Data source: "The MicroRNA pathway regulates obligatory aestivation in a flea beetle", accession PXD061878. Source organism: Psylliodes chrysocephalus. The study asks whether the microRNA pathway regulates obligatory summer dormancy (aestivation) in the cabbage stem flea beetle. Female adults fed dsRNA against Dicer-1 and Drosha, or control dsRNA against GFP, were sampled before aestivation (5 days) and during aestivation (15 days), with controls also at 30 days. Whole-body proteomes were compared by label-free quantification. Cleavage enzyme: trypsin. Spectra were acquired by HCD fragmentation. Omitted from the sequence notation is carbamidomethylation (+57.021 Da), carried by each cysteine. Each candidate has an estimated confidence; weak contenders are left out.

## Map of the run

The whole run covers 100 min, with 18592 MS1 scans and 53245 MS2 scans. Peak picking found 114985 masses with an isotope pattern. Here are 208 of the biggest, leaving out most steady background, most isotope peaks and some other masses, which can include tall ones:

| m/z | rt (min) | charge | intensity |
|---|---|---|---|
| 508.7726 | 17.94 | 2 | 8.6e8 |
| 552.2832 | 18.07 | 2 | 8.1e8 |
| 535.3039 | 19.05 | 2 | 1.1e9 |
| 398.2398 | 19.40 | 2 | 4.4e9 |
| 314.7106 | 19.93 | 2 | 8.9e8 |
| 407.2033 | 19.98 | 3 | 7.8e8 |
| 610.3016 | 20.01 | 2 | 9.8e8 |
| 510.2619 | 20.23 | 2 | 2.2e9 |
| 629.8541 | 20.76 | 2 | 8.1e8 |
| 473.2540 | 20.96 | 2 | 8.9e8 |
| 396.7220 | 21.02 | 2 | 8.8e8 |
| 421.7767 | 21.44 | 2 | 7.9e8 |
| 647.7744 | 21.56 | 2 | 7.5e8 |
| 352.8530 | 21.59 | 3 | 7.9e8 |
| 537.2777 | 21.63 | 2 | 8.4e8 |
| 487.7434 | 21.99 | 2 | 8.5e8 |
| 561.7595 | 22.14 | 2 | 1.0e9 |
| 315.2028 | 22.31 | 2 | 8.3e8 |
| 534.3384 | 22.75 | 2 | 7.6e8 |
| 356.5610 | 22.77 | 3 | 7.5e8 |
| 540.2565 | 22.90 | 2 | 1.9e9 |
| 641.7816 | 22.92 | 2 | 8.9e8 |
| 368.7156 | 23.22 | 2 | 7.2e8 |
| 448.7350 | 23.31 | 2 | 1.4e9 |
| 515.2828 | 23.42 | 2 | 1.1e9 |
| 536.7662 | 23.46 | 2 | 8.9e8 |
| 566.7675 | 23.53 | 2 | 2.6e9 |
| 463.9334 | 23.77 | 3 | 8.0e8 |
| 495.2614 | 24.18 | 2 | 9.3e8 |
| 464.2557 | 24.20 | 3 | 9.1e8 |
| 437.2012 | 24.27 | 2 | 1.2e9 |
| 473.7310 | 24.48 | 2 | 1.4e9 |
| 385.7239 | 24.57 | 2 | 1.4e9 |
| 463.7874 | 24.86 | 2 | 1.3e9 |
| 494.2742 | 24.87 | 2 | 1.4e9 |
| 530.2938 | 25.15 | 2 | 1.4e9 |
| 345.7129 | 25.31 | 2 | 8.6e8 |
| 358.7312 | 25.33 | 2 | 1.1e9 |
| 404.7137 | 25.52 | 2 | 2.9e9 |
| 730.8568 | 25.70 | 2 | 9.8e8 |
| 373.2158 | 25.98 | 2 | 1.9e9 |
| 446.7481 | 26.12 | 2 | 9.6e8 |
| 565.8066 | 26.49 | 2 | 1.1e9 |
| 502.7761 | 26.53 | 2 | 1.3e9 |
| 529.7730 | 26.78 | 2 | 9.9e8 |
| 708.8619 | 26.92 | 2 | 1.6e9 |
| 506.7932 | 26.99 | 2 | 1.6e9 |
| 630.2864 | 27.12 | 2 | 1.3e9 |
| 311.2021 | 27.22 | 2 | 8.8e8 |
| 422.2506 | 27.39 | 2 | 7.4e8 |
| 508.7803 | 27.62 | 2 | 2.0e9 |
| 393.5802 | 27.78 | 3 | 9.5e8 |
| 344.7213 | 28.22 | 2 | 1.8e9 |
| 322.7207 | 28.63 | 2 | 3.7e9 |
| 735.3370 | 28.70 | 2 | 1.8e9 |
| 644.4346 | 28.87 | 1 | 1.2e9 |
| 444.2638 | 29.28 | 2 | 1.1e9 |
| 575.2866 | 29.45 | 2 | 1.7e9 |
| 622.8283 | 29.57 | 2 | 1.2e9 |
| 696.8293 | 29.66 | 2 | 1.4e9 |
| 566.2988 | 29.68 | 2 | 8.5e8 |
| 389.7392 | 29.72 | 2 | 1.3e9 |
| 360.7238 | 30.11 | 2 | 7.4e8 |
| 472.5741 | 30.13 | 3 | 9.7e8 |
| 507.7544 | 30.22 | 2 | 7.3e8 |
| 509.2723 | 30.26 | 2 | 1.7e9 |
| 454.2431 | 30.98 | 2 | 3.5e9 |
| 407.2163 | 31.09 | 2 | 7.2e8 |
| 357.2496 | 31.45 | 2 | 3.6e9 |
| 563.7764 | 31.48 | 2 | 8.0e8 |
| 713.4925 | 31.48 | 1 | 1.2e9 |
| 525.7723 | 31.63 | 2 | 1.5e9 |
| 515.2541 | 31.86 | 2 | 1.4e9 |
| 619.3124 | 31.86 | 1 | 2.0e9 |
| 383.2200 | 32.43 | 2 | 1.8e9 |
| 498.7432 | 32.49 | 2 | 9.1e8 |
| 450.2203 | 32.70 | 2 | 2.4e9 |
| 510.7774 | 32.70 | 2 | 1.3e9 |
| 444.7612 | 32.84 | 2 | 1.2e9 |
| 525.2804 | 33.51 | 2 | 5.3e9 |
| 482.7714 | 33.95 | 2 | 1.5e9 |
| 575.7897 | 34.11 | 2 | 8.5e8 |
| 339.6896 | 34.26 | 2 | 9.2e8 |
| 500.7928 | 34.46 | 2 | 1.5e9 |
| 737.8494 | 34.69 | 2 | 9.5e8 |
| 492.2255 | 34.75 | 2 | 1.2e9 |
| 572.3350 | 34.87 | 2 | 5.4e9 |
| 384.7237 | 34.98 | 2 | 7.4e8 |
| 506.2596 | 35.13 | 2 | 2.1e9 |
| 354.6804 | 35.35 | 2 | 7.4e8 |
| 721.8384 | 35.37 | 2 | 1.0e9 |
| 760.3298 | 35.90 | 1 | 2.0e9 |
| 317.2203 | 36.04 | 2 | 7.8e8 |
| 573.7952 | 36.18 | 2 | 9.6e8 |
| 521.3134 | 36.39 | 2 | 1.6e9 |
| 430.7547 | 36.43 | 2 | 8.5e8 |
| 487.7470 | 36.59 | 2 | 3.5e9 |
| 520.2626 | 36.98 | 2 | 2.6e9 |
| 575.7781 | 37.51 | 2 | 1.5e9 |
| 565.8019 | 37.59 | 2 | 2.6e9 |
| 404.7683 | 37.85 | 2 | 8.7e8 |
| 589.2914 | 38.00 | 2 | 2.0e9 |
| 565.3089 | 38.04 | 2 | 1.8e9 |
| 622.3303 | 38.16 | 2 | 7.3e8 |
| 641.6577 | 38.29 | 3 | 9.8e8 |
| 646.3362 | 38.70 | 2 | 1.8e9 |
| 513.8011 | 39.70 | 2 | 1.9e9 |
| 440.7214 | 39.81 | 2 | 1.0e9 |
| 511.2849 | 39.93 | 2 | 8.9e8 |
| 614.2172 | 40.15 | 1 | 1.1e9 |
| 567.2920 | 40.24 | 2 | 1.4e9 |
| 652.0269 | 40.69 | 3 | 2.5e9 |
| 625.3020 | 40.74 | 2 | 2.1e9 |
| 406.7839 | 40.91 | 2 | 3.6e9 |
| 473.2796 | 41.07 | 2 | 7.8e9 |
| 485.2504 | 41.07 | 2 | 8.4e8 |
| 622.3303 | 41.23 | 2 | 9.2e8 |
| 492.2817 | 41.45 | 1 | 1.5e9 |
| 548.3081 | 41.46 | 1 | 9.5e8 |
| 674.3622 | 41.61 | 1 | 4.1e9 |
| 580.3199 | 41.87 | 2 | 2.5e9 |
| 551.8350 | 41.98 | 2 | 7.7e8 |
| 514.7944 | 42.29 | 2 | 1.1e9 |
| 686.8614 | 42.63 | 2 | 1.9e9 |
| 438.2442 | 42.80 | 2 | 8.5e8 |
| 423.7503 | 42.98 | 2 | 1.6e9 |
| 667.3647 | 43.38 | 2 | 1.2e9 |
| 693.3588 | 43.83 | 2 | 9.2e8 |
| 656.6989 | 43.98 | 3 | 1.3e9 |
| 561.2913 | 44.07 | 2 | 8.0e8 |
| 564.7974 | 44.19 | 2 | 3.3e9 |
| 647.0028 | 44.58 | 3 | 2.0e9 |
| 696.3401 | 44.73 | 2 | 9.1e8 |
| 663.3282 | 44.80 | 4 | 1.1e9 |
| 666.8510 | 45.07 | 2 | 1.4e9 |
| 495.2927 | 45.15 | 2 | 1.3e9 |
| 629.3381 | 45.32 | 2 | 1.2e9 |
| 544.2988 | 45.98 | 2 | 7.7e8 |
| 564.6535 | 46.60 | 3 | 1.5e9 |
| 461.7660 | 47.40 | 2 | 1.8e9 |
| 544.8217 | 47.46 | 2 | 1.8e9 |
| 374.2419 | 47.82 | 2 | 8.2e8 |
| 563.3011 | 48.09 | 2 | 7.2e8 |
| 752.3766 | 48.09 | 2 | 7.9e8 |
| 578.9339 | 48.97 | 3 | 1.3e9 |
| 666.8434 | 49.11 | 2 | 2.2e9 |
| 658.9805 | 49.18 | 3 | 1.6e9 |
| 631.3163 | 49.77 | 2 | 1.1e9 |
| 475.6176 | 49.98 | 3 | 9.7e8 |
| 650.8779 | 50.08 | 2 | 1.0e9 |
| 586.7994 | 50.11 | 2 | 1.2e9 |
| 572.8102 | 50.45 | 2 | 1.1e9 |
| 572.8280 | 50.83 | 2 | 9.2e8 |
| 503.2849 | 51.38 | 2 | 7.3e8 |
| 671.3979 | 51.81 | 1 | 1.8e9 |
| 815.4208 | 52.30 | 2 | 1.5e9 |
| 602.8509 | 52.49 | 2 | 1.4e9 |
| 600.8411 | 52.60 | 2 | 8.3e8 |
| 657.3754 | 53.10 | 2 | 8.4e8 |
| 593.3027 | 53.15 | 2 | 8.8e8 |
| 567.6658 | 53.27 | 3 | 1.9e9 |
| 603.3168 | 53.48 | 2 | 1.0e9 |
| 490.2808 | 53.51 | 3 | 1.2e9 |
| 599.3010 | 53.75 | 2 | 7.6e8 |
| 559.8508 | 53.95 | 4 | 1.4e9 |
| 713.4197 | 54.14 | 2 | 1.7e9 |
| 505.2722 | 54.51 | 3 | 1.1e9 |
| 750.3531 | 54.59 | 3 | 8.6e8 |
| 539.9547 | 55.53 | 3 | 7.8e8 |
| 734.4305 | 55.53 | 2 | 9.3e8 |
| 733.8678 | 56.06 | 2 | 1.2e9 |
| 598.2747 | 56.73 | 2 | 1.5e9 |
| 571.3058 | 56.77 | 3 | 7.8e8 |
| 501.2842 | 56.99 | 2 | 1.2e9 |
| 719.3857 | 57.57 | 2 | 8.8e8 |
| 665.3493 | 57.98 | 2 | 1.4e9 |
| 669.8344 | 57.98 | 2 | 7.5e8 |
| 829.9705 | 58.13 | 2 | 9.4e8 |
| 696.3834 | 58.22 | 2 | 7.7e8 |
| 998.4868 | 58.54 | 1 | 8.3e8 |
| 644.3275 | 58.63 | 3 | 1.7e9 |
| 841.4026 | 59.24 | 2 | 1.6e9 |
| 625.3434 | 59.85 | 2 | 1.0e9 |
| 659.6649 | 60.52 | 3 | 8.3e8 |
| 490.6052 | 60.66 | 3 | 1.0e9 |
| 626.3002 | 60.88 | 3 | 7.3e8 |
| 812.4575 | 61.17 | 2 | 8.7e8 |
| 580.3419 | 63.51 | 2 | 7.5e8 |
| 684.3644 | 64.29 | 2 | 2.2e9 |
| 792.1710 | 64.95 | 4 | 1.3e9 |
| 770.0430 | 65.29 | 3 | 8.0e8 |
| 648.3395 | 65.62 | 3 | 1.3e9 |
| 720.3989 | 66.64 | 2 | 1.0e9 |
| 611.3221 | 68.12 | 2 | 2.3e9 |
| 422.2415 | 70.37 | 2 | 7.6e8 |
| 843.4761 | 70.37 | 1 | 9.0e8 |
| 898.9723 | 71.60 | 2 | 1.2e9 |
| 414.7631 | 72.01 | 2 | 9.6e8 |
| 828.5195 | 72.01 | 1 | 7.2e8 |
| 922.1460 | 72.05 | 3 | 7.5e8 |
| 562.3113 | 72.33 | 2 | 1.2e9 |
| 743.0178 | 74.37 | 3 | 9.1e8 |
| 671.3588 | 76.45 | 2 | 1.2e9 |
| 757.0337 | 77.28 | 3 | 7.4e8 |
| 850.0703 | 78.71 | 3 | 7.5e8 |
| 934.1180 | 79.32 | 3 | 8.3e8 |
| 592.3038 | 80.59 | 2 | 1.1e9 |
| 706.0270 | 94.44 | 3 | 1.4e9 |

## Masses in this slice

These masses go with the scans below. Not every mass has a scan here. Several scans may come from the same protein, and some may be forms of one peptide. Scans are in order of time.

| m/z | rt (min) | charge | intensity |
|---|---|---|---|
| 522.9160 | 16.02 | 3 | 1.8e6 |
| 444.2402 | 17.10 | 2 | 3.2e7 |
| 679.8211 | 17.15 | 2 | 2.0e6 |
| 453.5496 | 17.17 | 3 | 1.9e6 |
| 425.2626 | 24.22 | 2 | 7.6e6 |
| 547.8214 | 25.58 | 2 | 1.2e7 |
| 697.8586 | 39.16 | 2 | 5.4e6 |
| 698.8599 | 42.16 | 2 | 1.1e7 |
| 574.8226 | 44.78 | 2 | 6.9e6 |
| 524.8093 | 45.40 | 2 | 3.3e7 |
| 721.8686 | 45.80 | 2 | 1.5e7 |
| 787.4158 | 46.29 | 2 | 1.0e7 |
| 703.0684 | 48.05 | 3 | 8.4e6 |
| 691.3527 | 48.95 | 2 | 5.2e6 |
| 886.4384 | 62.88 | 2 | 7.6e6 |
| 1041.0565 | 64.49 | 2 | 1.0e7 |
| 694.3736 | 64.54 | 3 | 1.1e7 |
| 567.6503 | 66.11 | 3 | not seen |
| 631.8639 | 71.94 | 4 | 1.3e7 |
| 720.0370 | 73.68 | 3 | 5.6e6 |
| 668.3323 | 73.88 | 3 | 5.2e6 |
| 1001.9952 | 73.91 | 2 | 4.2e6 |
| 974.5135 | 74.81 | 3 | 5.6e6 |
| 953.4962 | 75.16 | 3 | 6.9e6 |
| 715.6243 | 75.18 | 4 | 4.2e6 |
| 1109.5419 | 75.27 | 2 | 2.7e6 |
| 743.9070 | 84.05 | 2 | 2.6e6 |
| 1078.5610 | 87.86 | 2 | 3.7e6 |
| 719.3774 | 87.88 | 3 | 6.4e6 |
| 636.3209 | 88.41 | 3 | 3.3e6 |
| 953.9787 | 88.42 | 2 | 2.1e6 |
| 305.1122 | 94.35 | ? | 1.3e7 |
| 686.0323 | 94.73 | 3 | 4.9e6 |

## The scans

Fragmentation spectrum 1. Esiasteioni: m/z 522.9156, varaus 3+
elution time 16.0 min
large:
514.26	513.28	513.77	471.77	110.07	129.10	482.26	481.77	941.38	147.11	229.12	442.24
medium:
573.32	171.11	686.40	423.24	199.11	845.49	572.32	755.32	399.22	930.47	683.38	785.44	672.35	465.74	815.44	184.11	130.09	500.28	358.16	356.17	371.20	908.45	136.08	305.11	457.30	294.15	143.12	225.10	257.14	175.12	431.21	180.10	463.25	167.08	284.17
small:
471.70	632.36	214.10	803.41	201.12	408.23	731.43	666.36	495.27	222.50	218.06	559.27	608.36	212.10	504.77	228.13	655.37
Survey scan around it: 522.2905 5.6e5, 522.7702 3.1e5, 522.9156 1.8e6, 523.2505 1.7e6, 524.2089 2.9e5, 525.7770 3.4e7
Best candidate: GCVHTAEEGLAASHK (high)
Source protein: Acetyl-CoA carboxylase (PSYICH_LOCUS350, A0A9P0CJ11)
Fragment annotation: 513.28 (y5); 110.07 (imm H); 129.10 (y1-H2O); 941.38 (b9); 147.11 (y1); 442.24 (y4); 755.32 (b7); 683.38 (y7); 130.09 (y1-NH3); 371.20 (y3); 257.14 (y5 2+); 284.17 (y2); 666.36 (y7-NH3); 495.27 (y5-H2O); 218.06 (b2); 608.36 (y6-H2O)

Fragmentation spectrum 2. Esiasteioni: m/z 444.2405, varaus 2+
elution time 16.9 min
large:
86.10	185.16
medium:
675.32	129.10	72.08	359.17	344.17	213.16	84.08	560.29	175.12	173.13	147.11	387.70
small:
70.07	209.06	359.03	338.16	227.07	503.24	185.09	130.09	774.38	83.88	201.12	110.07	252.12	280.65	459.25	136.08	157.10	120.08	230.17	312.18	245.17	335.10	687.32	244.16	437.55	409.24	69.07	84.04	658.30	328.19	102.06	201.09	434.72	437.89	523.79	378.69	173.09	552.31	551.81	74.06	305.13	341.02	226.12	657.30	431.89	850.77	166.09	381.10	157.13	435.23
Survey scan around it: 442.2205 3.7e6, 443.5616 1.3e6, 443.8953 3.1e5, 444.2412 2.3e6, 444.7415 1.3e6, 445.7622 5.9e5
Best candidate: IVDTFHR (high)
Source protein: Acetyl-CoA carboxylase (PSYICH_LOCUS350, A0A9P0CJ11)
Fragment annotation: 86.10 (imm L/I); 185.16 (a2); 675.32 (y5); 72.08 (imm V); 213.16 (b2); 560.29 (y4); 175.12 (y1); 387.70 (y6 2+); 338.16 (y5 2+); 110.07 (imm H); 280.65 (y4 2+); 459.25 (y3); 120.08 (imm F); 312.18 (y2); 658.30 (y5-NH3); 328.19 (b3); 378.69 (y6-H2O 2+); 74.06 (imm T)

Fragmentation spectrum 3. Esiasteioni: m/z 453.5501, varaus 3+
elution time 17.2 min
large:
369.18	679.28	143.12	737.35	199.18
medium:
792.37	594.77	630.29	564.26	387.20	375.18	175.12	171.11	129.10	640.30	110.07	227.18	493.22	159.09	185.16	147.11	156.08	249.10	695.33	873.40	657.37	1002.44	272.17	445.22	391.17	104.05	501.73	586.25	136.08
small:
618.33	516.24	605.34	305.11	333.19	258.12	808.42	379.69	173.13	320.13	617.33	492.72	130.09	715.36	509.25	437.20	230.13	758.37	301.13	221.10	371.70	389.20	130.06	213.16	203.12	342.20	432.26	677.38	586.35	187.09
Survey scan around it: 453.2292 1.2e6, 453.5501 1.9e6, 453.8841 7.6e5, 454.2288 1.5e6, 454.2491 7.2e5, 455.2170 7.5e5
Best candidate: VAWEDNKEPDR (high)
Source protein: Acetyl-CoA carboxylase (PSYICH_LOCUS350, A0A9P0CJ11)
Fragment annotation: 143.12 (a2); 594.77 (y9 2+); 630.29 (y10 2+); 387.20 (y3); 175.12 (y1); 171.11 (b2); 159.09 (imm W); 873.40 (y7); 1002.44 (y8); 501.73 (y8 2+); 586.25 (y9-NH3 2+); 516.24 (y4); 379.69 (y6 2+); 492.72 (y8-H2O 2+); 437.20 (y7 2+); 758.37 (y6)
Looks chimeric with: ILDACGTR (2+), giving 227.18 (b2); 333.19 (y3); 342.20 (b3); 564.26 (y5); 679.28 (y6); 792.37 (y7)

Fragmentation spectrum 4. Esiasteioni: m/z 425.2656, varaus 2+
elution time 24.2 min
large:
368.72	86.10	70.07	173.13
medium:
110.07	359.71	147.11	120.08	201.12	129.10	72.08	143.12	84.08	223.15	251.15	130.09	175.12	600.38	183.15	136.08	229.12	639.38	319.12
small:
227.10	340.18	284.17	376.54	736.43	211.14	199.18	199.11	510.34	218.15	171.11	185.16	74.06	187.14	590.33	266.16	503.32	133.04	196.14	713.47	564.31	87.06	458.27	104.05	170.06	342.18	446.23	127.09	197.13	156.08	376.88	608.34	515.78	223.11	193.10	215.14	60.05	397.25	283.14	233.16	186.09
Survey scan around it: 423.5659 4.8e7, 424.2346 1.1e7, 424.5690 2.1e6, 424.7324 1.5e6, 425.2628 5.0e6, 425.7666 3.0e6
Best candidate: LPELLHK (fairly high)
Source protein: Acetyl-CoA carboxylase (PSYICH_LOCUS350, A0A9P0CJ11)
Fragment annotation: 368.72 (y6 2+); 86.10 (imm L/I); 70.07 (imm P); 110.07 (imm H); 359.71 (y6-H2O 2+); 147.11 (y1); 129.10 (y1-H2O); 84.08 (imm K-NH3); 223.15 (LH-CO internal); 251.15 (LH internal); 130.09 (y1-NH3); 183.15 (a2); 639.38 (y5); 227.10 (PE internal); 340.18 (b3); 284.17 (y2); 736.43 (y6); 211.14 (b2); 199.11 (PE-CO internal); 510.34 (y4); 590.33 (PELLH internal); 266.16 (y2-H2O); 397.25 (y3)

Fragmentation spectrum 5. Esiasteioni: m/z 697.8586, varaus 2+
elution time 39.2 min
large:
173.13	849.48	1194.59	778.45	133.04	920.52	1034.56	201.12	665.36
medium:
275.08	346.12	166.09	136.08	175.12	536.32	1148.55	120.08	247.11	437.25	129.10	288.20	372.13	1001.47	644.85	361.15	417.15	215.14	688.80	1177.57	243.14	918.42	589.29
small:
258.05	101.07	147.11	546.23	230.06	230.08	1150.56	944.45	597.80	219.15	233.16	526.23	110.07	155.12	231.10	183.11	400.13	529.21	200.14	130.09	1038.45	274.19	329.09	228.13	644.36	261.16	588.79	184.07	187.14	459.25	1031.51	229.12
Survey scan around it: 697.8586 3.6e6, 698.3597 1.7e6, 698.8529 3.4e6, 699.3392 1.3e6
Best candidate: TVCNAALEVYVR (high)
Source protein: Acetyl-CoA carboxylase (PSYICH_LOCUS350, A0A9P0CJ11)
Fragment annotation: 173.13 (a2); 849.48 (y7); 1194.59 (y10); 778.45 (y6); 133.04 (imm C(cam)); 920.52 (y8); 1034.56 (y9); 201.12 (b2); 665.36 (y5); 275.08 (CN internal); 346.12 (CNA internal); 136.08 (imm Y); 175.12 (y1); 536.32 (y4); 437.25 (y3); 361.15 (b3); 215.14 (LE-CO internal); 1177.57 (y10-NH3); 243.14 (LE internal); 589.29 (y10-NH3 2+); 546.23 (b5); 597.80 (y10 2+); 183.11 (b2-H2O); 529.21 (b5-NH3); 274.19 (y2); 588.79 (y10-H2O 2+); 229.12 (EV internal)

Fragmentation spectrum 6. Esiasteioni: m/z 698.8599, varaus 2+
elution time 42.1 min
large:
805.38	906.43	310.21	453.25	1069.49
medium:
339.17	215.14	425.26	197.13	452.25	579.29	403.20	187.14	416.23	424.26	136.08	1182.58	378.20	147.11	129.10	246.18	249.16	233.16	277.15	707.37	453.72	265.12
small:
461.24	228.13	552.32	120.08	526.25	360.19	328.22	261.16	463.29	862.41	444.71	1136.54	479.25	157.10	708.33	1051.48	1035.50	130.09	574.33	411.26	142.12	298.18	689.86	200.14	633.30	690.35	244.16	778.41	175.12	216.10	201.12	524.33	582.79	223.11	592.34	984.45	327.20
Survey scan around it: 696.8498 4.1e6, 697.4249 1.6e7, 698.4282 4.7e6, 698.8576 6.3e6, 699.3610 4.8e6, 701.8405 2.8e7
Best candidate: LTLYTPEYPSGR (high)
Source protein: Acetyl-CoA carboxylase (PSYICH_LOCUS350, A0A9P0CJ11)
Fragment annotation: 805.38 (y7); 906.43 (y8); 310.21 (b3-H2O); 1069.49 (y9); 215.14 (b2); 197.13 (b2-H2O); 579.29 (y5); 403.20 (y7 2+); 187.14 (a2); 416.23 (y4); 136.08 (imm Y); 1182.58 (y10); 378.20 (TLY internal); 249.16 (LY-CO internal); 277.15 (LY internal); 453.72 (y8 2+); 265.12 (YT internal); 526.25 (y9-H2O 2+); 360.19 (TLY-H2O internal); 328.22 (b3); 444.71 (y8-H2O 2+); 479.25 (TLYT internal); 708.33 (y6); 1051.48 (y9-H2O); 574.33 (b5-H2O); 689.86 (prec-H2O 2+); 690.35 (prec-NH3 2+); 175.12 (y1); 582.79 (y10-H2O 2+); 592.34 (b5)

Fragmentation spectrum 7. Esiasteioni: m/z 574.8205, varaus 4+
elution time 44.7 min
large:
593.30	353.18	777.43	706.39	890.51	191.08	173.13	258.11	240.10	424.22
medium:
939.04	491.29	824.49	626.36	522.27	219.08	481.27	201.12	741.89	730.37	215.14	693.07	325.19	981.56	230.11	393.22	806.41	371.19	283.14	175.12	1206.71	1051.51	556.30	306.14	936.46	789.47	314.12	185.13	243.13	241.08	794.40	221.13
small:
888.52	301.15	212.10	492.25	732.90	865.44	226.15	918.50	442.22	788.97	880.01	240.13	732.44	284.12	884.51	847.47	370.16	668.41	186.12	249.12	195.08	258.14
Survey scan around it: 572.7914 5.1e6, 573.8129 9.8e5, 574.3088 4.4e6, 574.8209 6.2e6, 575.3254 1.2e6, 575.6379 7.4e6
Best candidate: SMSITQAIEKPKPPEVLGLEK with an M+1 precursor (fairly high)
Source protein: Acetyl-CoA carboxylase (PSYICH_LOCUS350, A0A9P0CJ11)
Fragment annotation: 706.39 (b13 2+); 191.08 (a2); 939.04 (y17 2+); 491.29 (y9 2+); 824.49 (y15 2+); 626.36 (y17 3+); 219.08 (b2); 693.07 (y19 3+); 981.56 (y9); 1206.71 (y11); 789.47 (y14 2+ iso1); 888.52 (y16 2+); 301.15 (TQA internal); 788.97 (y14 2+); 880.01 (y16-NH3 2+); 732.44 (y13 2+); 884.51 (y8); 258.14 (y2-H2O)

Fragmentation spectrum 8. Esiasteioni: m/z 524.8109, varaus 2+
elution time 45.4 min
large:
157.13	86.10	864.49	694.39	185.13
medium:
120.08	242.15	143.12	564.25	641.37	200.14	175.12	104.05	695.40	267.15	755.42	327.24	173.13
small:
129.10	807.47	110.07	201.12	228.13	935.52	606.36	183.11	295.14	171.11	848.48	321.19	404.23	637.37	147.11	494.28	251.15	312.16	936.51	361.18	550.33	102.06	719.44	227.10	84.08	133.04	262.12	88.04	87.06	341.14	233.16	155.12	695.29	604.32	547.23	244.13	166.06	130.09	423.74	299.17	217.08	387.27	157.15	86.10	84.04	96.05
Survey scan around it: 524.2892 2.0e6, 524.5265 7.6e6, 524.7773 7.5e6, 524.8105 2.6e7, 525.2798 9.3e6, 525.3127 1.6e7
Best candidate: AIGIGSYLVR (high)
Source protein: Acetyl-CoA carboxylase (PSYICH_LOCUS350, A0A9P0CJ11)
Fragment annotation: 157.13 (a2); 86.10 (imm L/I); 864.49 (y8); 694.39 (y6); 185.13 (b2); 242.15 (b3); 143.12 (IG-CO internal); 175.12 (y1); 807.47 (y7); 228.13 (GIG internal); 171.11 (IG internal); 637.37 (y5); 550.33 (y4); 423.74 (y8-H2O 2+); 387.27 (y3)

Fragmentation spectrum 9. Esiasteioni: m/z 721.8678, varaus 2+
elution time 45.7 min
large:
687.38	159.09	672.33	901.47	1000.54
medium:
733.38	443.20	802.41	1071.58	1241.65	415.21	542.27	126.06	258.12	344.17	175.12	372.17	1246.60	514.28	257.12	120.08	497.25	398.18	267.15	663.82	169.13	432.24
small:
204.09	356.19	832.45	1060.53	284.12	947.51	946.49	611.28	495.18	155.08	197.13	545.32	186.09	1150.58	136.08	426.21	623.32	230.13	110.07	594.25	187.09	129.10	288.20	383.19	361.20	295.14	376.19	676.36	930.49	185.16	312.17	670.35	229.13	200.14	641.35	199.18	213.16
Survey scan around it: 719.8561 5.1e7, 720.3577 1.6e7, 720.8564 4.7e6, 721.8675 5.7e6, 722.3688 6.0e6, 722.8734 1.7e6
Best candidate: VPGENNVGMIAWR (high)
Source protein: Acetyl-CoA carboxylase (PSYICH_LOCUS350, A0A9P0CJ11)
Fragment annotation: 159.09 (imm W); 672.33 (y12 2+); 733.38 (y6); 415.21 (y3-NH3); 344.17 (y2-NH3); 175.12 (y1); 1246.60 (y11); 663.82 (y12-NH3 2+); 169.13 (a2); 432.24 (y3); 832.45 (y7); 1060.53 (y9); 284.12 (PGE internal); 946.49 (y8); 611.28 (b6); 197.13 (b2); 545.32 (y4); 594.25 (b6-NH3); 383.19 (b4); 361.20 (y2); 676.36 (y5)

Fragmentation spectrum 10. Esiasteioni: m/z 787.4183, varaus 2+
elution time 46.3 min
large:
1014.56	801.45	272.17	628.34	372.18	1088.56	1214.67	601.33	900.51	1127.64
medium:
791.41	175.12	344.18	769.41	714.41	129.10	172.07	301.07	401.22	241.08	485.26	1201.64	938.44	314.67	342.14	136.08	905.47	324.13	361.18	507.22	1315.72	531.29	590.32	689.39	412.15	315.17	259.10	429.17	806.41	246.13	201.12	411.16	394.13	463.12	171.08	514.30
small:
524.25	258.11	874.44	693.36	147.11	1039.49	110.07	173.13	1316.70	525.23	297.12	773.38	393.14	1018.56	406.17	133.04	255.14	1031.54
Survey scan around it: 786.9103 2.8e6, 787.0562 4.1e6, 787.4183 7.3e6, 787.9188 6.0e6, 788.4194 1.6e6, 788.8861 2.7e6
Best candidate: GNSTSINVSLSLEPR (fairly high)
Source protein: Acetyl-CoA carboxylase (PSYICH_LOCUS350, A0A9P0CJ11)
Fragment annotation: 1014.56 (y9); 801.45 (y7); 272.17 (y2); 1214.67 (y11); 601.33 (y5); 900.51 (y8); 1127.64 (y10); 175.12 (y1); 714.41 (y6); 172.07 (b2); 401.22 (y3); 342.14 (b4-H2O); 1315.72 (y12); 259.10 (b3); 429.17 (b5-H2O); 201.12 (SI internal); 173.13 (SI-CO internal); 773.38 (b8); 255.14 (y2-NH3)

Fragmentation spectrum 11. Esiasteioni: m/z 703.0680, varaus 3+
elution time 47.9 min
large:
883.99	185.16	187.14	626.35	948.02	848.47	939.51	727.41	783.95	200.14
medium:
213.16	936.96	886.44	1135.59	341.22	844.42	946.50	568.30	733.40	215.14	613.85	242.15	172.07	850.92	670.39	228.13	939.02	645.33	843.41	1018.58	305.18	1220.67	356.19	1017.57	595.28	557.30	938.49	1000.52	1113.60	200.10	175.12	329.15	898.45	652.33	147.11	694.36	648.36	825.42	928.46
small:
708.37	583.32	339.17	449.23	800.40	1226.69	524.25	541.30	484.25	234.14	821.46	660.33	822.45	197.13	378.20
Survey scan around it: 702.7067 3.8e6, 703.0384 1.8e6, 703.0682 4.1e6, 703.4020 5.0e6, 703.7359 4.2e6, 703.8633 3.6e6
Best candidate: VLQAEINLIIRPSPNAGSSK (high)
Source protein: Acetyl-CoA carboxylase (PSYICH_LOCUS350, A0A9P0CJ11)
Fragment annotation: 883.99 (y17 2+); 185.16 (a2); 948.02 (y18 2+); 848.47 (y16 2+); 939.51 (y18-NH3 2+); 727.41 (y14 2+); 783.95 (y15 2+); 200.14 (IN-CO internal); 213.16 (b2); 341.22 (b3); 844.42 (y9); 613.85 (y12 2+); 242.15 (LQ internal); 670.39 (y13 2+); 228.13 (IN internal); 939.02 (y18-H2O 2+); 557.30 (y11 2+); 1000.52 (y10); 1113.60 (y11); 200.10 (QA internal); 329.15 (QAE internal); 147.11 (y1); 449.23 (y5); 1226.69 (y12); 524.25 (PSPNAG internal); 541.30 (b5); 234.14 (y2); 660.33 (y7); 378.20 (y4)

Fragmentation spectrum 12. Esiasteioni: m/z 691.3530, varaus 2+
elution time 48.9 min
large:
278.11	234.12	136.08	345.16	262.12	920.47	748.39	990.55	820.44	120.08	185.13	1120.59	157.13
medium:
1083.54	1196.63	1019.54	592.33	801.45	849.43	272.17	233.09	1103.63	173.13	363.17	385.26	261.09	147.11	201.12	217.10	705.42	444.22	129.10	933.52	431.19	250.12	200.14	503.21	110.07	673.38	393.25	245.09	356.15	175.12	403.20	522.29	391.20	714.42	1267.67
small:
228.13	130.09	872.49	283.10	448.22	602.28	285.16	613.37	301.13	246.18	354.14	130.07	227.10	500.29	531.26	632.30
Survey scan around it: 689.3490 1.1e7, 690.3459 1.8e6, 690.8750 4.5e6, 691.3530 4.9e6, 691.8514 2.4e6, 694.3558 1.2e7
Best candidate: NFTVATPEEFVK (high)
Source protein: Acetyl-CoA carboxylase (PSYICH_LOCUS350, A0A9P0CJ11)
Fragment annotation: 234.12 (a2); 345.16 (b3-H2O); 262.12 (b2); 920.47 (y8); 748.39 (y6); 120.08 (imm F); 1120.59 (y10); 1019.54 (y9); 849.43 (y7); 363.17 (b3); 147.11 (y1); 444.22 (b4-H2O); 129.10 (y1-H2O); 503.21 (PEEF internal); 393.25 (y3); 245.09 (b2-NH3); 356.15 (PEE internal); 522.29 (y4); 1267.67 (y11); 130.09 (y1-NH3); 602.28 (PEEFV internal); 246.18 (y2)
Looks chimeric with: YNLGIDIGTTSVK (2+), giving 278.11 (b2); 391.20 (b3); 448.22 (b4); 592.33 (y6); 705.42 (y7); 820.44 (y8); 933.52 (y9); 990.55 (y10); 1103.63 (y11)

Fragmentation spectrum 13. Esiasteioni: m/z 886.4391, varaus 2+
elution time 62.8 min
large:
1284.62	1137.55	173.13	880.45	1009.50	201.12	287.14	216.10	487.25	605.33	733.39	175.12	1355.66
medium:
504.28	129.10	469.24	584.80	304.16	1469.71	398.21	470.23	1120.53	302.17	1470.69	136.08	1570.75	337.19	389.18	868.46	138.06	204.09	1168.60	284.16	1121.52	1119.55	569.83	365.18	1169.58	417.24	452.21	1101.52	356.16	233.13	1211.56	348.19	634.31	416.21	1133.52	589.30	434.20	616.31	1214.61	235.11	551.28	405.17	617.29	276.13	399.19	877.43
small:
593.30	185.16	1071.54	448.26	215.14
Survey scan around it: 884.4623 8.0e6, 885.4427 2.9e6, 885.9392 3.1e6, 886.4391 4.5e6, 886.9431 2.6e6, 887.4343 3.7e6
Best candidate: SITNAFQEFQTSLER with an M+1 precursor (high)
Source protein: Acetyl-CoA carboxylase (PSYICH_LOCUS350, A0A9P0CJ11)
Fragment annotation: 1284.62 (y10); 1137.55 (y9); 173.13 (a2); 880.45 (y7); 1009.50 (y8); 201.12 (b2); 287.14 (y2-NH3); 216.10 (TN internal); 487.25 (b5); 605.33 (y5); 733.39 (y6); 175.12 (y1); 1355.66 (y11); 504.28 (y4); 469.24 (b5-H2O); 304.16 (y2); 1469.71 (y12); 398.21 (b4-H2O); 470.23 (b5-NH3); 1120.53 (y9-NH3); 302.17 (b3); 1570.75 (y13); 284.16 (b3-H2O); 1119.55 (y9-H2O); 417.24 (y3); 416.21 (b4); 434.20 (TNAF internal); 616.31 (b6-H2O); 405.17 (FQE internal); 617.29 (b6-NH3); 276.13 (FQ internal); 399.19 (b4-NH3); 877.43 (prec-NH3 2+); 215.14 (IT internal)

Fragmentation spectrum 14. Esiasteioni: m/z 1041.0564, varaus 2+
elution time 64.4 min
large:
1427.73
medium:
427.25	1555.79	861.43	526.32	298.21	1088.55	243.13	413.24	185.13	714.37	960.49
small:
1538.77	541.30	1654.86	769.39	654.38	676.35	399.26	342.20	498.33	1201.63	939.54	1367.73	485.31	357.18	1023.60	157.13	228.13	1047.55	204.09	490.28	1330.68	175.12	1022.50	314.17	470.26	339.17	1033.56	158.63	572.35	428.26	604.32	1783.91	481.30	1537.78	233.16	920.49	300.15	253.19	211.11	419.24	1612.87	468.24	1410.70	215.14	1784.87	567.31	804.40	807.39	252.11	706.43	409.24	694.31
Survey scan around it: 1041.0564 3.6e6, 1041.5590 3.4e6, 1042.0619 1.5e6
Best candidate: ALIEVQPEIQVGQGEAMLR (high)
Source protein: Acetyl-CoA carboxylase (PSYICH_LOCUS350, A0A9P0CJ11)
Fragment annotation: 1427.73 (y13); 427.25 (b4); 1555.79 (y14); 861.43 (y8); 526.32 (b5); 298.21 (b3); 1088.55 (y10); 243.13 (IE internal); 185.13 (b2); 714.37 (y13 2+); 960.49 (y9); 1538.77 (y14-NH3); 1654.86 (y15); 769.39 (y14-H2O 2+); 654.38 (b6); 676.35 (y6); 399.26 (a4); 342.20 (IEV internal); 498.33 (a5); 1201.63 (y11); 357.18 (EVQ internal); 157.13 (a2); 228.13 (VQ internal); 490.28 (y4); 1330.68 (y12); 175.12 (y1); 470.26 (IEVQ internal); 339.17 (EVQ-H2O internal); 1783.91 (y16); 1537.78 (y14-H2O); 419.24 (y3); 468.24 (QPEI internal); 1410.70 (y13-NH3); 215.14 (IE-CO internal); 567.31 (PEIQV internal); 804.40 (y7); 409.24 (b4-H2O)

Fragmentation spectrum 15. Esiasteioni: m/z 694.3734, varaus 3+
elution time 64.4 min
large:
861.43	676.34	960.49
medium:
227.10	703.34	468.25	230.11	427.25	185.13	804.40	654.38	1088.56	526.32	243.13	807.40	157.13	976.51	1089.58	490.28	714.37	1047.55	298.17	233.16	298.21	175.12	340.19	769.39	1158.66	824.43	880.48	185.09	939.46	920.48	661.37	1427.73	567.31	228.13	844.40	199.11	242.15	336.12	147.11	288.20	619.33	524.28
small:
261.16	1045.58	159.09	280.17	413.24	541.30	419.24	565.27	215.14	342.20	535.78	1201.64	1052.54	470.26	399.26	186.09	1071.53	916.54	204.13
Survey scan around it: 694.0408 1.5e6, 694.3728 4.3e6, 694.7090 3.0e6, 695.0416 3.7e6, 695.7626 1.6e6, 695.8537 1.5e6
Same neutral mass as scan 14, in a different charge state and at about the same time. Recurring here: that scan's y6, y7, y8, y9, y10, y11, y13 and y13 2+.
Best candidate: ALIEVQPEIQVGQGEAMLR (high)
Source protein: Acetyl-CoA carboxylase (PSYICH_LOCUS350, A0A9P0CJ11)
Fragment annotation: 861.43 (y8); 676.34 (y6); 960.49 (y9); 227.10 (PE internal); 468.25 (QPEI internal); 427.25 (b4); 185.13 (b2); 804.40 (y7); 654.38 (b6); 1088.56 (y10); 526.32 (b5); 243.13 (IE internal); 157.13 (a2); 490.28 (y4); 714.37 (y13 2+); 298.21 (b3); 175.12 (y1); 340.19 (PEI internal); 769.39 (y14-H2O 2+); 880.48 (b8); 1427.73 (y13); 567.31 (PEIQV internal); 228.13 (VQ internal); 844.40 (y8-NH3); 199.11 (PE-CO internal); 242.15 (IQ internal); 288.20 (y2); 619.33 (y5); 419.24 (y3); 215.14 (IE-CO internal); 342.20 (IEV internal); 535.78 (y10-H2O 2+); 1201.64 (y11); 470.26 (IEVQ internal); 399.26 (a4); 186.09 (GQ internal); 1071.53 (y10-NH3)

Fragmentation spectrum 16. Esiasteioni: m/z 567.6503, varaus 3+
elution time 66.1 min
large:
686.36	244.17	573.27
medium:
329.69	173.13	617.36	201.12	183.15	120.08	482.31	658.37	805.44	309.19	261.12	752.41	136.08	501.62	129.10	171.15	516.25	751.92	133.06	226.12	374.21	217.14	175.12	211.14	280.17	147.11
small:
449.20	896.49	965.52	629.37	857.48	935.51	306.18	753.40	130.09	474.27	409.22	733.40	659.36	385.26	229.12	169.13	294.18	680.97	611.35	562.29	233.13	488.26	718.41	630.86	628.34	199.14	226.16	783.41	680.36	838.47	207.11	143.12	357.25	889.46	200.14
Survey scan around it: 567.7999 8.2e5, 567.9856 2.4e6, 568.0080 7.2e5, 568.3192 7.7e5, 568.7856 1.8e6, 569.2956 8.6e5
Best candidate: (pyro)-QGPLHGLPISTPYIPK (high)
Source protein: Acetyl-CoA carboxylase (PSYICH_LOCUS350, A0A9P0CJ11)
Fragment annotation: 686.36 (b7); 244.17 (y2); 617.36 (y5); 658.37 (a7); 805.44 (y7); 309.19 (y5 2+); 136.08 (imm Y); 129.10 (y1-H2O); 516.25 (b5); 374.21 (PYI internal); 147.11 (y1); 449.20 (STPY internal); 896.49 (b9); 965.52 (b10-H2O); 130.09 (y1-NH3); 488.26 (a5); 718.41 (y6); 226.16 (y2-H2O); 783.41 (b8); 357.25 (y3)

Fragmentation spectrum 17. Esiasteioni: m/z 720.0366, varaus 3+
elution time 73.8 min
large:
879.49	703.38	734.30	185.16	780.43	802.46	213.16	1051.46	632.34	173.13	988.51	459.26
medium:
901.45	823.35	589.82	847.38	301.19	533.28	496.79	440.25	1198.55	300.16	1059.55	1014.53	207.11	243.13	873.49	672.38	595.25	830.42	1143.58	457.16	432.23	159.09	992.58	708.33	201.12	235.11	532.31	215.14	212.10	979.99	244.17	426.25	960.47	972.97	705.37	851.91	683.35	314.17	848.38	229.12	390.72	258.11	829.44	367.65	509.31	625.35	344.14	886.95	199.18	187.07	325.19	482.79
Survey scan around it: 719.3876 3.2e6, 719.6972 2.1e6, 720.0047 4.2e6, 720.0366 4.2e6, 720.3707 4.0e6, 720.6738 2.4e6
Best candidate: VILEAMDELEIAFSHPQSK with an M+1 precursor (fairly high)
Source protein: Acetyl-CoA carboxylase (PSYICH_LOCUS350, A0A9P0CJ11)
Fragment annotation: 185.16 (a2); 213.16 (b2); 459.26 (y4); 901.45 (y8); 830.42 (y7); 972.97 (y17 2+); 851.91 (y15 2+); 683.35 (y6)

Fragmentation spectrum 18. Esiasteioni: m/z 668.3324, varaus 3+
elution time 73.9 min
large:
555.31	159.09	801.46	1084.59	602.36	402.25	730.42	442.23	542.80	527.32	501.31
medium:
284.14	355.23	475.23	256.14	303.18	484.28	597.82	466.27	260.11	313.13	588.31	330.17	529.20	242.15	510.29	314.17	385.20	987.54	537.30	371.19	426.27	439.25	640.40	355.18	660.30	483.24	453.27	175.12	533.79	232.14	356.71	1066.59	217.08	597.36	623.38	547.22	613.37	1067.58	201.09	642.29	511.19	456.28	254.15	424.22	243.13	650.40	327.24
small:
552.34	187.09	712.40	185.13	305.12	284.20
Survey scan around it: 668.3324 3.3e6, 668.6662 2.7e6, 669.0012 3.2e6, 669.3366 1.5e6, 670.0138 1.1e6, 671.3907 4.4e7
Best candidate: GSWSEIMQPWAQTVVAGR (high)
Source protein: Acetyl-CoA carboxylase (PSYICH_LOCUS350, A0A9P0CJ11)
Fragment annotation: 159.09 (imm W); 801.46 (y8); 1084.59 (y10); 602.36 (y6); 402.25 (y4); 730.42 (y7); 542.80 (y10 2+); 501.31 (y5); 284.14 (PW internal); 256.14 (PW-CO internal); 303.18 (y3); 597.82 (y11-H2O 2+); 260.11 (MQ internal); 313.13 (b3-H2O); 330.17 (SEI internal); 529.20 (b5-H2O); 987.54 (y9); 355.18 (PWA internal); 660.30 (b6); 483.24 (QPWA internal); 175.12 (y1); 533.79 (y10-H2O 2+); 232.14 (y2); 356.71 (y7-H2O 2+); 1066.59 (y10-H2O); 217.08 (SE internal); 547.22 (b5); 642.29 (b6-H2O); 243.13 (EI internal)

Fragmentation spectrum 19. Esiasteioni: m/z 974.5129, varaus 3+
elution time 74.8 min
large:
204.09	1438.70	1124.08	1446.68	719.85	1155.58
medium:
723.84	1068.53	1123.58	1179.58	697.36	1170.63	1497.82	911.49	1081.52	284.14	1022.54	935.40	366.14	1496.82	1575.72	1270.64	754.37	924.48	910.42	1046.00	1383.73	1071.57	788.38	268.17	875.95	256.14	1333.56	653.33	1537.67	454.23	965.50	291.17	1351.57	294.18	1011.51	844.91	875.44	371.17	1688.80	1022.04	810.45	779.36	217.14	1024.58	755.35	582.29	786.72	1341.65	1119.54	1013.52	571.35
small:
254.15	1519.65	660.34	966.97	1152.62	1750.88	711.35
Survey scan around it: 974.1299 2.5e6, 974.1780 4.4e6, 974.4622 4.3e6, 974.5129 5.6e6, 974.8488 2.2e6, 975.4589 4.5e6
Best candidate: IASSLVAQTAEVPTLPWSGSGLTAQYSGK with an M+2 precursor (high)
Source protein: Acetyl-CoA carboxylase (PSYICH_LOCUS350, A0A9P0CJ11)
Fragment annotation: 1438.70 (y14); 719.85 (y14 2+); 1155.58 (y12); 1068.53 (y11); 1170.63 (b12); 754.37 (y7); 924.48 (y9); 1071.57 (b11); 875.95 (y17 2+ iso1); 653.33 (y6); 454.23 (y4); 291.17 (y3); 1011.51 (y10); 875.44 (y17 2+); 371.17 (PWS internal); 582.29 (y5); 1341.65 (y13); 571.35 (b6); 254.15 (b3-H2O); 1152.62 (b12-H2O); 711.35 (y14-NH3 2+)

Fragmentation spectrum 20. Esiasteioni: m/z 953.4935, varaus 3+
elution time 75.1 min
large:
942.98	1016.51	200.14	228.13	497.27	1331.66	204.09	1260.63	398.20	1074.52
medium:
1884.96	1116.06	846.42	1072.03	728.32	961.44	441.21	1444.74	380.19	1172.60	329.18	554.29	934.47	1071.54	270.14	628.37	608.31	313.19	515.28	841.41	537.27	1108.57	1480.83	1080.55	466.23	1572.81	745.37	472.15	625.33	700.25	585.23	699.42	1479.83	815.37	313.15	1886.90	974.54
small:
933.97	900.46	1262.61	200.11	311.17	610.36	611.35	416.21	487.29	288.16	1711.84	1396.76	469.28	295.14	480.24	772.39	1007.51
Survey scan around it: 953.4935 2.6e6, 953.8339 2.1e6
Best candidate: NITSVLAQFPSQQIASVIDTHAASMTK (high)
Source protein: Acetyl-CoA carboxylase (PSYICH_LOCUS350, A0A9P0CJ11)
Fragment annotation: 942.98 (y18 2+); 1016.51 (y19 2+); 200.14 (a2); 228.13 (b2); 497.27 (b5-H2O); 1331.66 (y13); 1260.63 (y12); 398.20 (b4-H2O); 1074.52 (y10); 1884.96 (y18); 1116.06 (y21 2+); 846.42 (y8); 1072.03 (y20-NH3 2+); 961.44 (y9); 441.21 (PSQQ internal); 1444.74 (y14); 1172.60 (y22 2+); 329.18 (b3); 554.29 (PSQQI internal); 934.47 (y18-NH3 2+); 1071.54 (y20-H2O 2+); 270.14 (TSV-H2O internal); 628.37 (b6); 608.31 (y6); 313.19 (LAQ internal); 515.28 (b5); 537.27 (y5); 1080.55 (y20 2+); 466.23 (y4); 1572.81 (y15); 745.37 (y7); 625.33 (PSQQIA internal); 313.15 (PSQ internal); 974.54 (b9); 933.97 (y18-H2O 2+); 311.17 (b3-H2O); 610.36 (b6-H2O); 611.35 (b6-NH3); 416.21 (b4); 487.29 (a5); 288.16 (TSV internal); 295.14 (PSQ-H2O internal); 1007.51 (y19-H2O 2+)

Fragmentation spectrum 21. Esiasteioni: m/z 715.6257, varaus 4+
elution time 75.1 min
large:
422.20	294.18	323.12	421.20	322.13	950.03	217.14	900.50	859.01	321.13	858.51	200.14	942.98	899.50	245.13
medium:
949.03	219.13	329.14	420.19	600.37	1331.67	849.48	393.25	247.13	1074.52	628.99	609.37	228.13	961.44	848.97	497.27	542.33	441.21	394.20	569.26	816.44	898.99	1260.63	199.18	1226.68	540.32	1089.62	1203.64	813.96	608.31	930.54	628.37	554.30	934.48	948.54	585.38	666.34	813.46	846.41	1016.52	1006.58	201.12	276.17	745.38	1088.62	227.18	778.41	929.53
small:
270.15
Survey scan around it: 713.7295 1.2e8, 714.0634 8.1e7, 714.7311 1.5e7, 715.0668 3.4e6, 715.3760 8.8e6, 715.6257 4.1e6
Best candidate: NITSVLAQFPSQQIASVIDTHAASMTK with an M+1 precursor (fairly high)
Source protein: Acetyl-CoA carboxylase (PSYICH_LOCUS350, A0A9P0CJ11)
Fragment annotation: 200.14 (a2); 942.98 (y18 2+); 600.37 (a6); 1331.67 (y13); 1074.52 (y10); 628.99 (y18 3+); 228.13 (b2); 961.44 (y9); 497.27 (b5-H2O); 1260.63 (y12); 608.31 (y6); 628.37 (b6); 934.48 (y18-NH3 2+); 666.34 (y13 2+); 846.41 (y8); 1016.52 (y19 2+)

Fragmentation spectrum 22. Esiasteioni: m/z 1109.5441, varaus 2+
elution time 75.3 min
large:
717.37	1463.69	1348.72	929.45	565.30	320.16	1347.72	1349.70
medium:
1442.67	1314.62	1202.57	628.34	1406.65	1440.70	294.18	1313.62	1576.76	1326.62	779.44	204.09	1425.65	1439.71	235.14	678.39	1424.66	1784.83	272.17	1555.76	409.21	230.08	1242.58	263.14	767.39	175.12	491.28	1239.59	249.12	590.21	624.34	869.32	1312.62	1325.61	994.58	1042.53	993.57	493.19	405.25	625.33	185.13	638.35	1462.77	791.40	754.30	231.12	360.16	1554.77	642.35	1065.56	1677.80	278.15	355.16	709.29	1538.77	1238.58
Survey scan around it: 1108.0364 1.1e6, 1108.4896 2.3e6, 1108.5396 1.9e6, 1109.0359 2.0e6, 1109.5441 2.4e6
Best candidate: IALENTLGGFCLPDPYNAPR (fairly high)
Source protein: Acetyl-CoA carboxylase (PSYICH_LOCUS350, A0A9P0CJ11)
Fragment annotation: 717.37 (y6); 929.45 (y8); 1202.57 (y10); 1406.65 (y12); 1576.76 (y14); 272.17 (y2); 175.12 (y1); 624.34 (b6-H2O); 1042.53 (y9); 625.33 (b6-NH3); 185.13 (b2); 1677.80 (y15)

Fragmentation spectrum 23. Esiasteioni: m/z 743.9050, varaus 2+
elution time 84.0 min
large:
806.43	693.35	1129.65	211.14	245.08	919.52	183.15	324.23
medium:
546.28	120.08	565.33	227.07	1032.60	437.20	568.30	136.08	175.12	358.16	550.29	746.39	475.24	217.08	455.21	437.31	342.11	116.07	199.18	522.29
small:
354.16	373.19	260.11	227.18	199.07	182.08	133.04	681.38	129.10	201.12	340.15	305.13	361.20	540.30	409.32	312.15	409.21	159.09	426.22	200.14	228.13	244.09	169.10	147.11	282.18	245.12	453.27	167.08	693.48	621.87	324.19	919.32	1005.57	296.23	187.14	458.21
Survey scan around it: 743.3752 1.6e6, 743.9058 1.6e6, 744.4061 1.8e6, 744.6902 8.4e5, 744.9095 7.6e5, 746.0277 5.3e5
Best candidate: EDLPLIIFANWR (high)
Source protein: Acetyl-CoA carboxylase (PSYICH_LOCUS350, A0A9P0CJ11)
Fragment annotation: 806.43 (y6); 693.35 (y5); 1129.65 (y9); 211.14 (LP internal); 245.08 (b2); 919.52 (y7); 183.15 (LP-CO internal); 324.23 (LPL internal); 546.28 (y4); 120.08 (imm F); 565.33 (y9 2+); 227.07 (b2-H2O); 1032.60 (y8); 437.20 (b4-H2O); 568.30 (b5); 175.12 (y1); 358.16 (b3); 550.29 (b5-H2O); 475.24 (y3); 217.08 (a2); 455.21 (b4); 199.18 (LI-CO internal); 227.18 (LI internal); 681.38 (b6); 340.15 (b3-H2O); 361.20 (y2); 540.30 (a5); 159.09 (imm W); 621.87 (y10 2+); 458.21 (y3-NH3)

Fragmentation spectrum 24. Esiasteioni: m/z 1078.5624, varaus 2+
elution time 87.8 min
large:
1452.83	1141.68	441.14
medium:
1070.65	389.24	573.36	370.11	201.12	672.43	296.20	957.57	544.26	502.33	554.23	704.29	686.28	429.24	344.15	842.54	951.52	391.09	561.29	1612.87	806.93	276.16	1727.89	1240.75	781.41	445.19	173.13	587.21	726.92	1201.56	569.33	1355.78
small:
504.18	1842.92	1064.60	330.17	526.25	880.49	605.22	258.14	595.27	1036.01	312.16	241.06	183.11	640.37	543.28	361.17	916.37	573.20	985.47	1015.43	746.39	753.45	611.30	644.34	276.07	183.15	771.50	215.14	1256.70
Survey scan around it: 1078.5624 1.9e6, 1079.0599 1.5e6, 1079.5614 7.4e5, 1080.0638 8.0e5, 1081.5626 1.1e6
Best candidate: VTLDDCPDVALDAVVAIIEK (high)
Source protein: Acetyl-CoA carboxylase (PSYICH_LOCUS350, A0A9P0CJ11)
Fragment annotation: 1452.83 (y14); 1141.68 (y11); 1070.65 (y10); 389.24 (y3); 573.36 (y5); 201.12 (b2); 672.43 (y6); 296.20 (b3-H2O); 957.57 (y9); 544.26 (b5); 502.33 (y4); 704.29 (b6); 686.28 (b6-H2O); 429.24 (b4); 344.15 (LDD internal); 842.54 (y8); 391.09 (DDC internal); 1612.87 (y15); 806.93 (y15 2+); 276.16 (y2); 1727.89 (y16); 1240.75 (y12); 445.19 (TLDD internal); 173.13 (a2); 726.92 (y14 2+); 1355.78 (y13); 504.18 (LDDC internal); 1842.92 (y17); 330.17 (TLD internal); 526.25 (b5-H2O); 258.14 (y2-H2O); 312.16 (PDV internal); 183.11 (b2-H2O); 916.37 (b8); 1015.43 (b9); 611.30 (PDVALD internal); 276.07 (DC internal); 771.50 (y7); 215.14 (TL internal)

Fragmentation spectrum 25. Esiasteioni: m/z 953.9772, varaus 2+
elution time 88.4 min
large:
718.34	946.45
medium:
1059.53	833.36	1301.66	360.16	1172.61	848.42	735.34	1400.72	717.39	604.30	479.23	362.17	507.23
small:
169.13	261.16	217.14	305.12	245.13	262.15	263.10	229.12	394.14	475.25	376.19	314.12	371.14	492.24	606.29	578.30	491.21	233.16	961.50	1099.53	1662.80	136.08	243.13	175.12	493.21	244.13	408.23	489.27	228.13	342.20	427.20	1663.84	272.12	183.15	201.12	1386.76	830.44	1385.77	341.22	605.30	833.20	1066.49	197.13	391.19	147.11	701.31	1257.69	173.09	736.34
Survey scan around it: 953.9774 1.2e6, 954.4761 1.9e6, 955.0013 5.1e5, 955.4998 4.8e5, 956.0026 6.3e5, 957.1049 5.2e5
Best candidate: LMDFVELILDPETESR (high)
Source protein: Acetyl-CoA carboxylase (PSYICH_LOCUS350, A0A9P0CJ11)
Fragment annotation: 718.34 (y6); 946.45 (y8); 1059.53 (y9); 833.36 (y7); 1301.66 (y11); 360.16 (b3); 1172.61 (y10); 848.42 (b7); 735.34 (b6); 1400.72 (y12); 479.23 (a4); 362.17 (DFV internal); 507.23 (b4); 217.14 (a2); 245.13 (b2); 262.15 (y2); 263.10 (DF internal); 229.12 (VE internal); 394.14 (MDF internal); 376.19 (FVE internal); 492.24 (y4); 606.29 (b5); 578.30 (y10-NH3 2+); 491.21 (DFVE internal); 961.50 (b8); 1662.80 (y14); 243.13 (EL internal); 175.12 (y1); 493.21 (MDFV internal); 489.27 (FVEL internal); 342.20 (VEL internal); 201.12 (VE-CO internal); 391.19 (y3); 701.31 (y6-NH3)

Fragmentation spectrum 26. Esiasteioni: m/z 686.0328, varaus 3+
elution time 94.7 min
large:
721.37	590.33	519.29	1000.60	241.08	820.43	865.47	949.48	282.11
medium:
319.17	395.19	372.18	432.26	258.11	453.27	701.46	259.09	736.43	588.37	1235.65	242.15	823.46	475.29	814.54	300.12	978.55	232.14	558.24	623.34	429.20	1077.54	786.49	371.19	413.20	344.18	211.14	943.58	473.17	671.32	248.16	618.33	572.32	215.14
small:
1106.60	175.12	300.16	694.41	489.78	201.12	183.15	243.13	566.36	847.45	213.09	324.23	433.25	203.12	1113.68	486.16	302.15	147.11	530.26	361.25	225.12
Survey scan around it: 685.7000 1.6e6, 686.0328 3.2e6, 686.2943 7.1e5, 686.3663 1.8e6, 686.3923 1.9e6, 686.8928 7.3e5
Best candidate: DPSLPLLELQEVMASISGR with an M+1 precursor (high)
Source protein: Acetyl-CoA carboxylase (PSYICH_LOCUS350, A0A9P0CJ11)
Fragment annotation: 721.37 (y7); 590.33 (y6); 519.29 (y5); 820.43 (y8); 865.47 (b8); 949.48 (y9); 282.11 (b3-H2O); 319.17 (y3); 395.19 (b4-H2O); 432.26 (y4); 258.11 (QE internal); 453.27 (PLLE internal); 736.43 (b7); 1235.65 (b11); 242.15 (LQ internal); 300.12 (b3); 978.55 (b9); 232.14 (y2); 623.34 (b6); 1077.54 (y10); 371.19 (ELQ internal); 211.14 (LP internal); 572.32 (y6-H2O); 1106.60 (b10); 175.12 (y1); 694.41 (PLLELQ internal); 201.12 (SL internal); 183.15 (LP-CO internal); 847.45 (b8-H2O); 213.09 (b2); 324.23 (LPL internal); 302.15 (y3-NH3); 530.26 (y10-H2O 2+)

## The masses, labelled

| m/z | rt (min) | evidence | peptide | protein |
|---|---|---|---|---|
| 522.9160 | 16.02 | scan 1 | GCVHTAEEGLAASHK | Acetyl-CoA carboxylase (A0A9P0CJ11) |
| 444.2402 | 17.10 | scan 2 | IVDTFHR | Acetyl-CoA carboxylase (A0A9P0CJ11) |
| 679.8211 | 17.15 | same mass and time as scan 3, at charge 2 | VAWEDNKEPDR | Acetyl-CoA carboxylase (A0A9P0CJ11) |
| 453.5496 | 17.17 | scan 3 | VAWEDNKEPDR | Acetyl-CoA carboxylase (A0A9P0CJ11) |
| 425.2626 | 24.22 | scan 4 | LPELLHK | Acetyl-CoA carboxylase (A0A9P0CJ11) |
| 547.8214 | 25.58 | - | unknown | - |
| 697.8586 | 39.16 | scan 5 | TVCNAALEVYVR | Acetyl-CoA carboxylase (A0A9P0CJ11) |
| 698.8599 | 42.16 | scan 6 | LTLYTPEYPSGR | Acetyl-CoA carboxylase (A0A9P0CJ11) |
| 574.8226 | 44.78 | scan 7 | SMSITQAIEKPKPPEVLGLEK with an M+1 precursor | Acetyl-CoA carboxylase (A0A9P0CJ11) |
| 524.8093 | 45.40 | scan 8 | AIGIGSYLVR | Acetyl-CoA carboxylase (A0A9P0CJ11) |
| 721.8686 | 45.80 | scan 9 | VPGENNVGMIAWR | Acetyl-CoA carboxylase (A0A9P0CJ11) |
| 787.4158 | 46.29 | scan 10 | GNSTSINVSLSLEPR | Acetyl-CoA carboxylase (A0A9P0CJ11) |
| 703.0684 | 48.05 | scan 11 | VLQAEINLIIRPSPNAGSSK | Acetyl-CoA carboxylase (A0A9P0CJ11) |
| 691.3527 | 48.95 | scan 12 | NFTVATPEEFVK | Acetyl-CoA carboxylase (A0A9P0CJ11) |
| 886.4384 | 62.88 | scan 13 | SITNAFQEFQTSLER with an M+1 precursor | Acetyl-CoA carboxylase (A0A9P0CJ11) |
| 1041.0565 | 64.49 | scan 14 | ALIEVQPEIQVGQGEAMLR | Acetyl-CoA carboxylase (A0A9P0CJ11) |
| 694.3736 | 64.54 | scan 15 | ALIEVQPEIQVGQGEAMLR | Acetyl-CoA carboxylase (A0A9P0CJ11) |
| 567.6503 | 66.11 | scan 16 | (pyro)-QGPLHGLPISTPYIPK | Acetyl-CoA carboxylase (A0A9P0CJ11) |
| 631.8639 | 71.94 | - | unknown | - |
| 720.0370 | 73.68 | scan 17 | VILEAMDELEIAFSHPQSK with an M+1 precursor | Acetyl-CoA carboxylase (A0A9P0CJ11) |
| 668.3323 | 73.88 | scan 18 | GSWSEIMQPWAQTVVAGR | Acetyl-CoA carboxylase (A0A9P0CJ11) |
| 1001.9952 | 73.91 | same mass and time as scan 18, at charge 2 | GSWSEIMQPWAQTVVAGR | Acetyl-CoA carboxylase (A0A9P0CJ11) |
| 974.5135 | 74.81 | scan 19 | IASSLVAQTAEVPTLPWSGSGLTAQYSGK with an M+2 precursor | Acetyl-CoA carboxylase (A0A9P0CJ11) |
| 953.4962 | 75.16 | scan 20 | NITSVLAQFPSQQIASVIDTHAASMTK | Acetyl-CoA carboxylase (A0A9P0CJ11) |
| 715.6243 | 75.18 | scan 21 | NITSVLAQFPSQQIASVIDTHAASMTK with an M+1 precursor | Acetyl-CoA carboxylase (A0A9P0CJ11) |
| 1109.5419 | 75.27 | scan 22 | IALENTLGGFCLPDPYNAPR | Acetyl-CoA carboxylase (A0A9P0CJ11) |
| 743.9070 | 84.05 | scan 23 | EDLPLIIFANWR | Acetyl-CoA carboxylase (A0A9P0CJ11) |
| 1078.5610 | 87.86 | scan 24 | VTLDDCPDVALDAVVAIIEK | Acetyl-CoA carboxylase (A0A9P0CJ11) |
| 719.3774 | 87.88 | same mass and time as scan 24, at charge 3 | VTLDDCPDVALDAVVAIIEK | Acetyl-CoA carboxylase (A0A9P0CJ11) |
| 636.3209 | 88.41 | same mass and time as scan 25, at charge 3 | LMDFVELILDPETESR | Acetyl-CoA carboxylase (A0A9P0CJ11) |
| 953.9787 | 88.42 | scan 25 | LMDFVELILDPETESR | Acetyl-CoA carboxylase (A0A9P0CJ11) |
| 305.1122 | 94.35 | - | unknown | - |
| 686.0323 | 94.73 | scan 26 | DPSLPLLELQEVMASISGR with an M+1 precursor | Acetyl-CoA carboxylase (A0A9P0CJ11) |

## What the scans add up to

- Scans 1, 2, 3, 4, 5, 6, 7, 8, 9, 10, 11, 12, 13, 14, 15, 16, 17, 18, 19, 20, 21, 22, 23, 24, 25 and 26: 24 peptides of Acetyl-CoA carboxylase (PSYICH_LOCUS350, A0A9P0CJ11). These scans cover residues 176-187, 295-301, 321-349, 361-375, 715-729, 931-950, 964-982, 1001-1027, 1217-1228, 1285-1291, 1340-1354, 1515-1533, 1575-1594, 1632-1647, 1698-1713, 1720-1744, 1805-1815, 1893-1902, 2027-2044, 2105-2116, 2243-2263, 2328-2346 and 2402-2421 of its 2444 residues.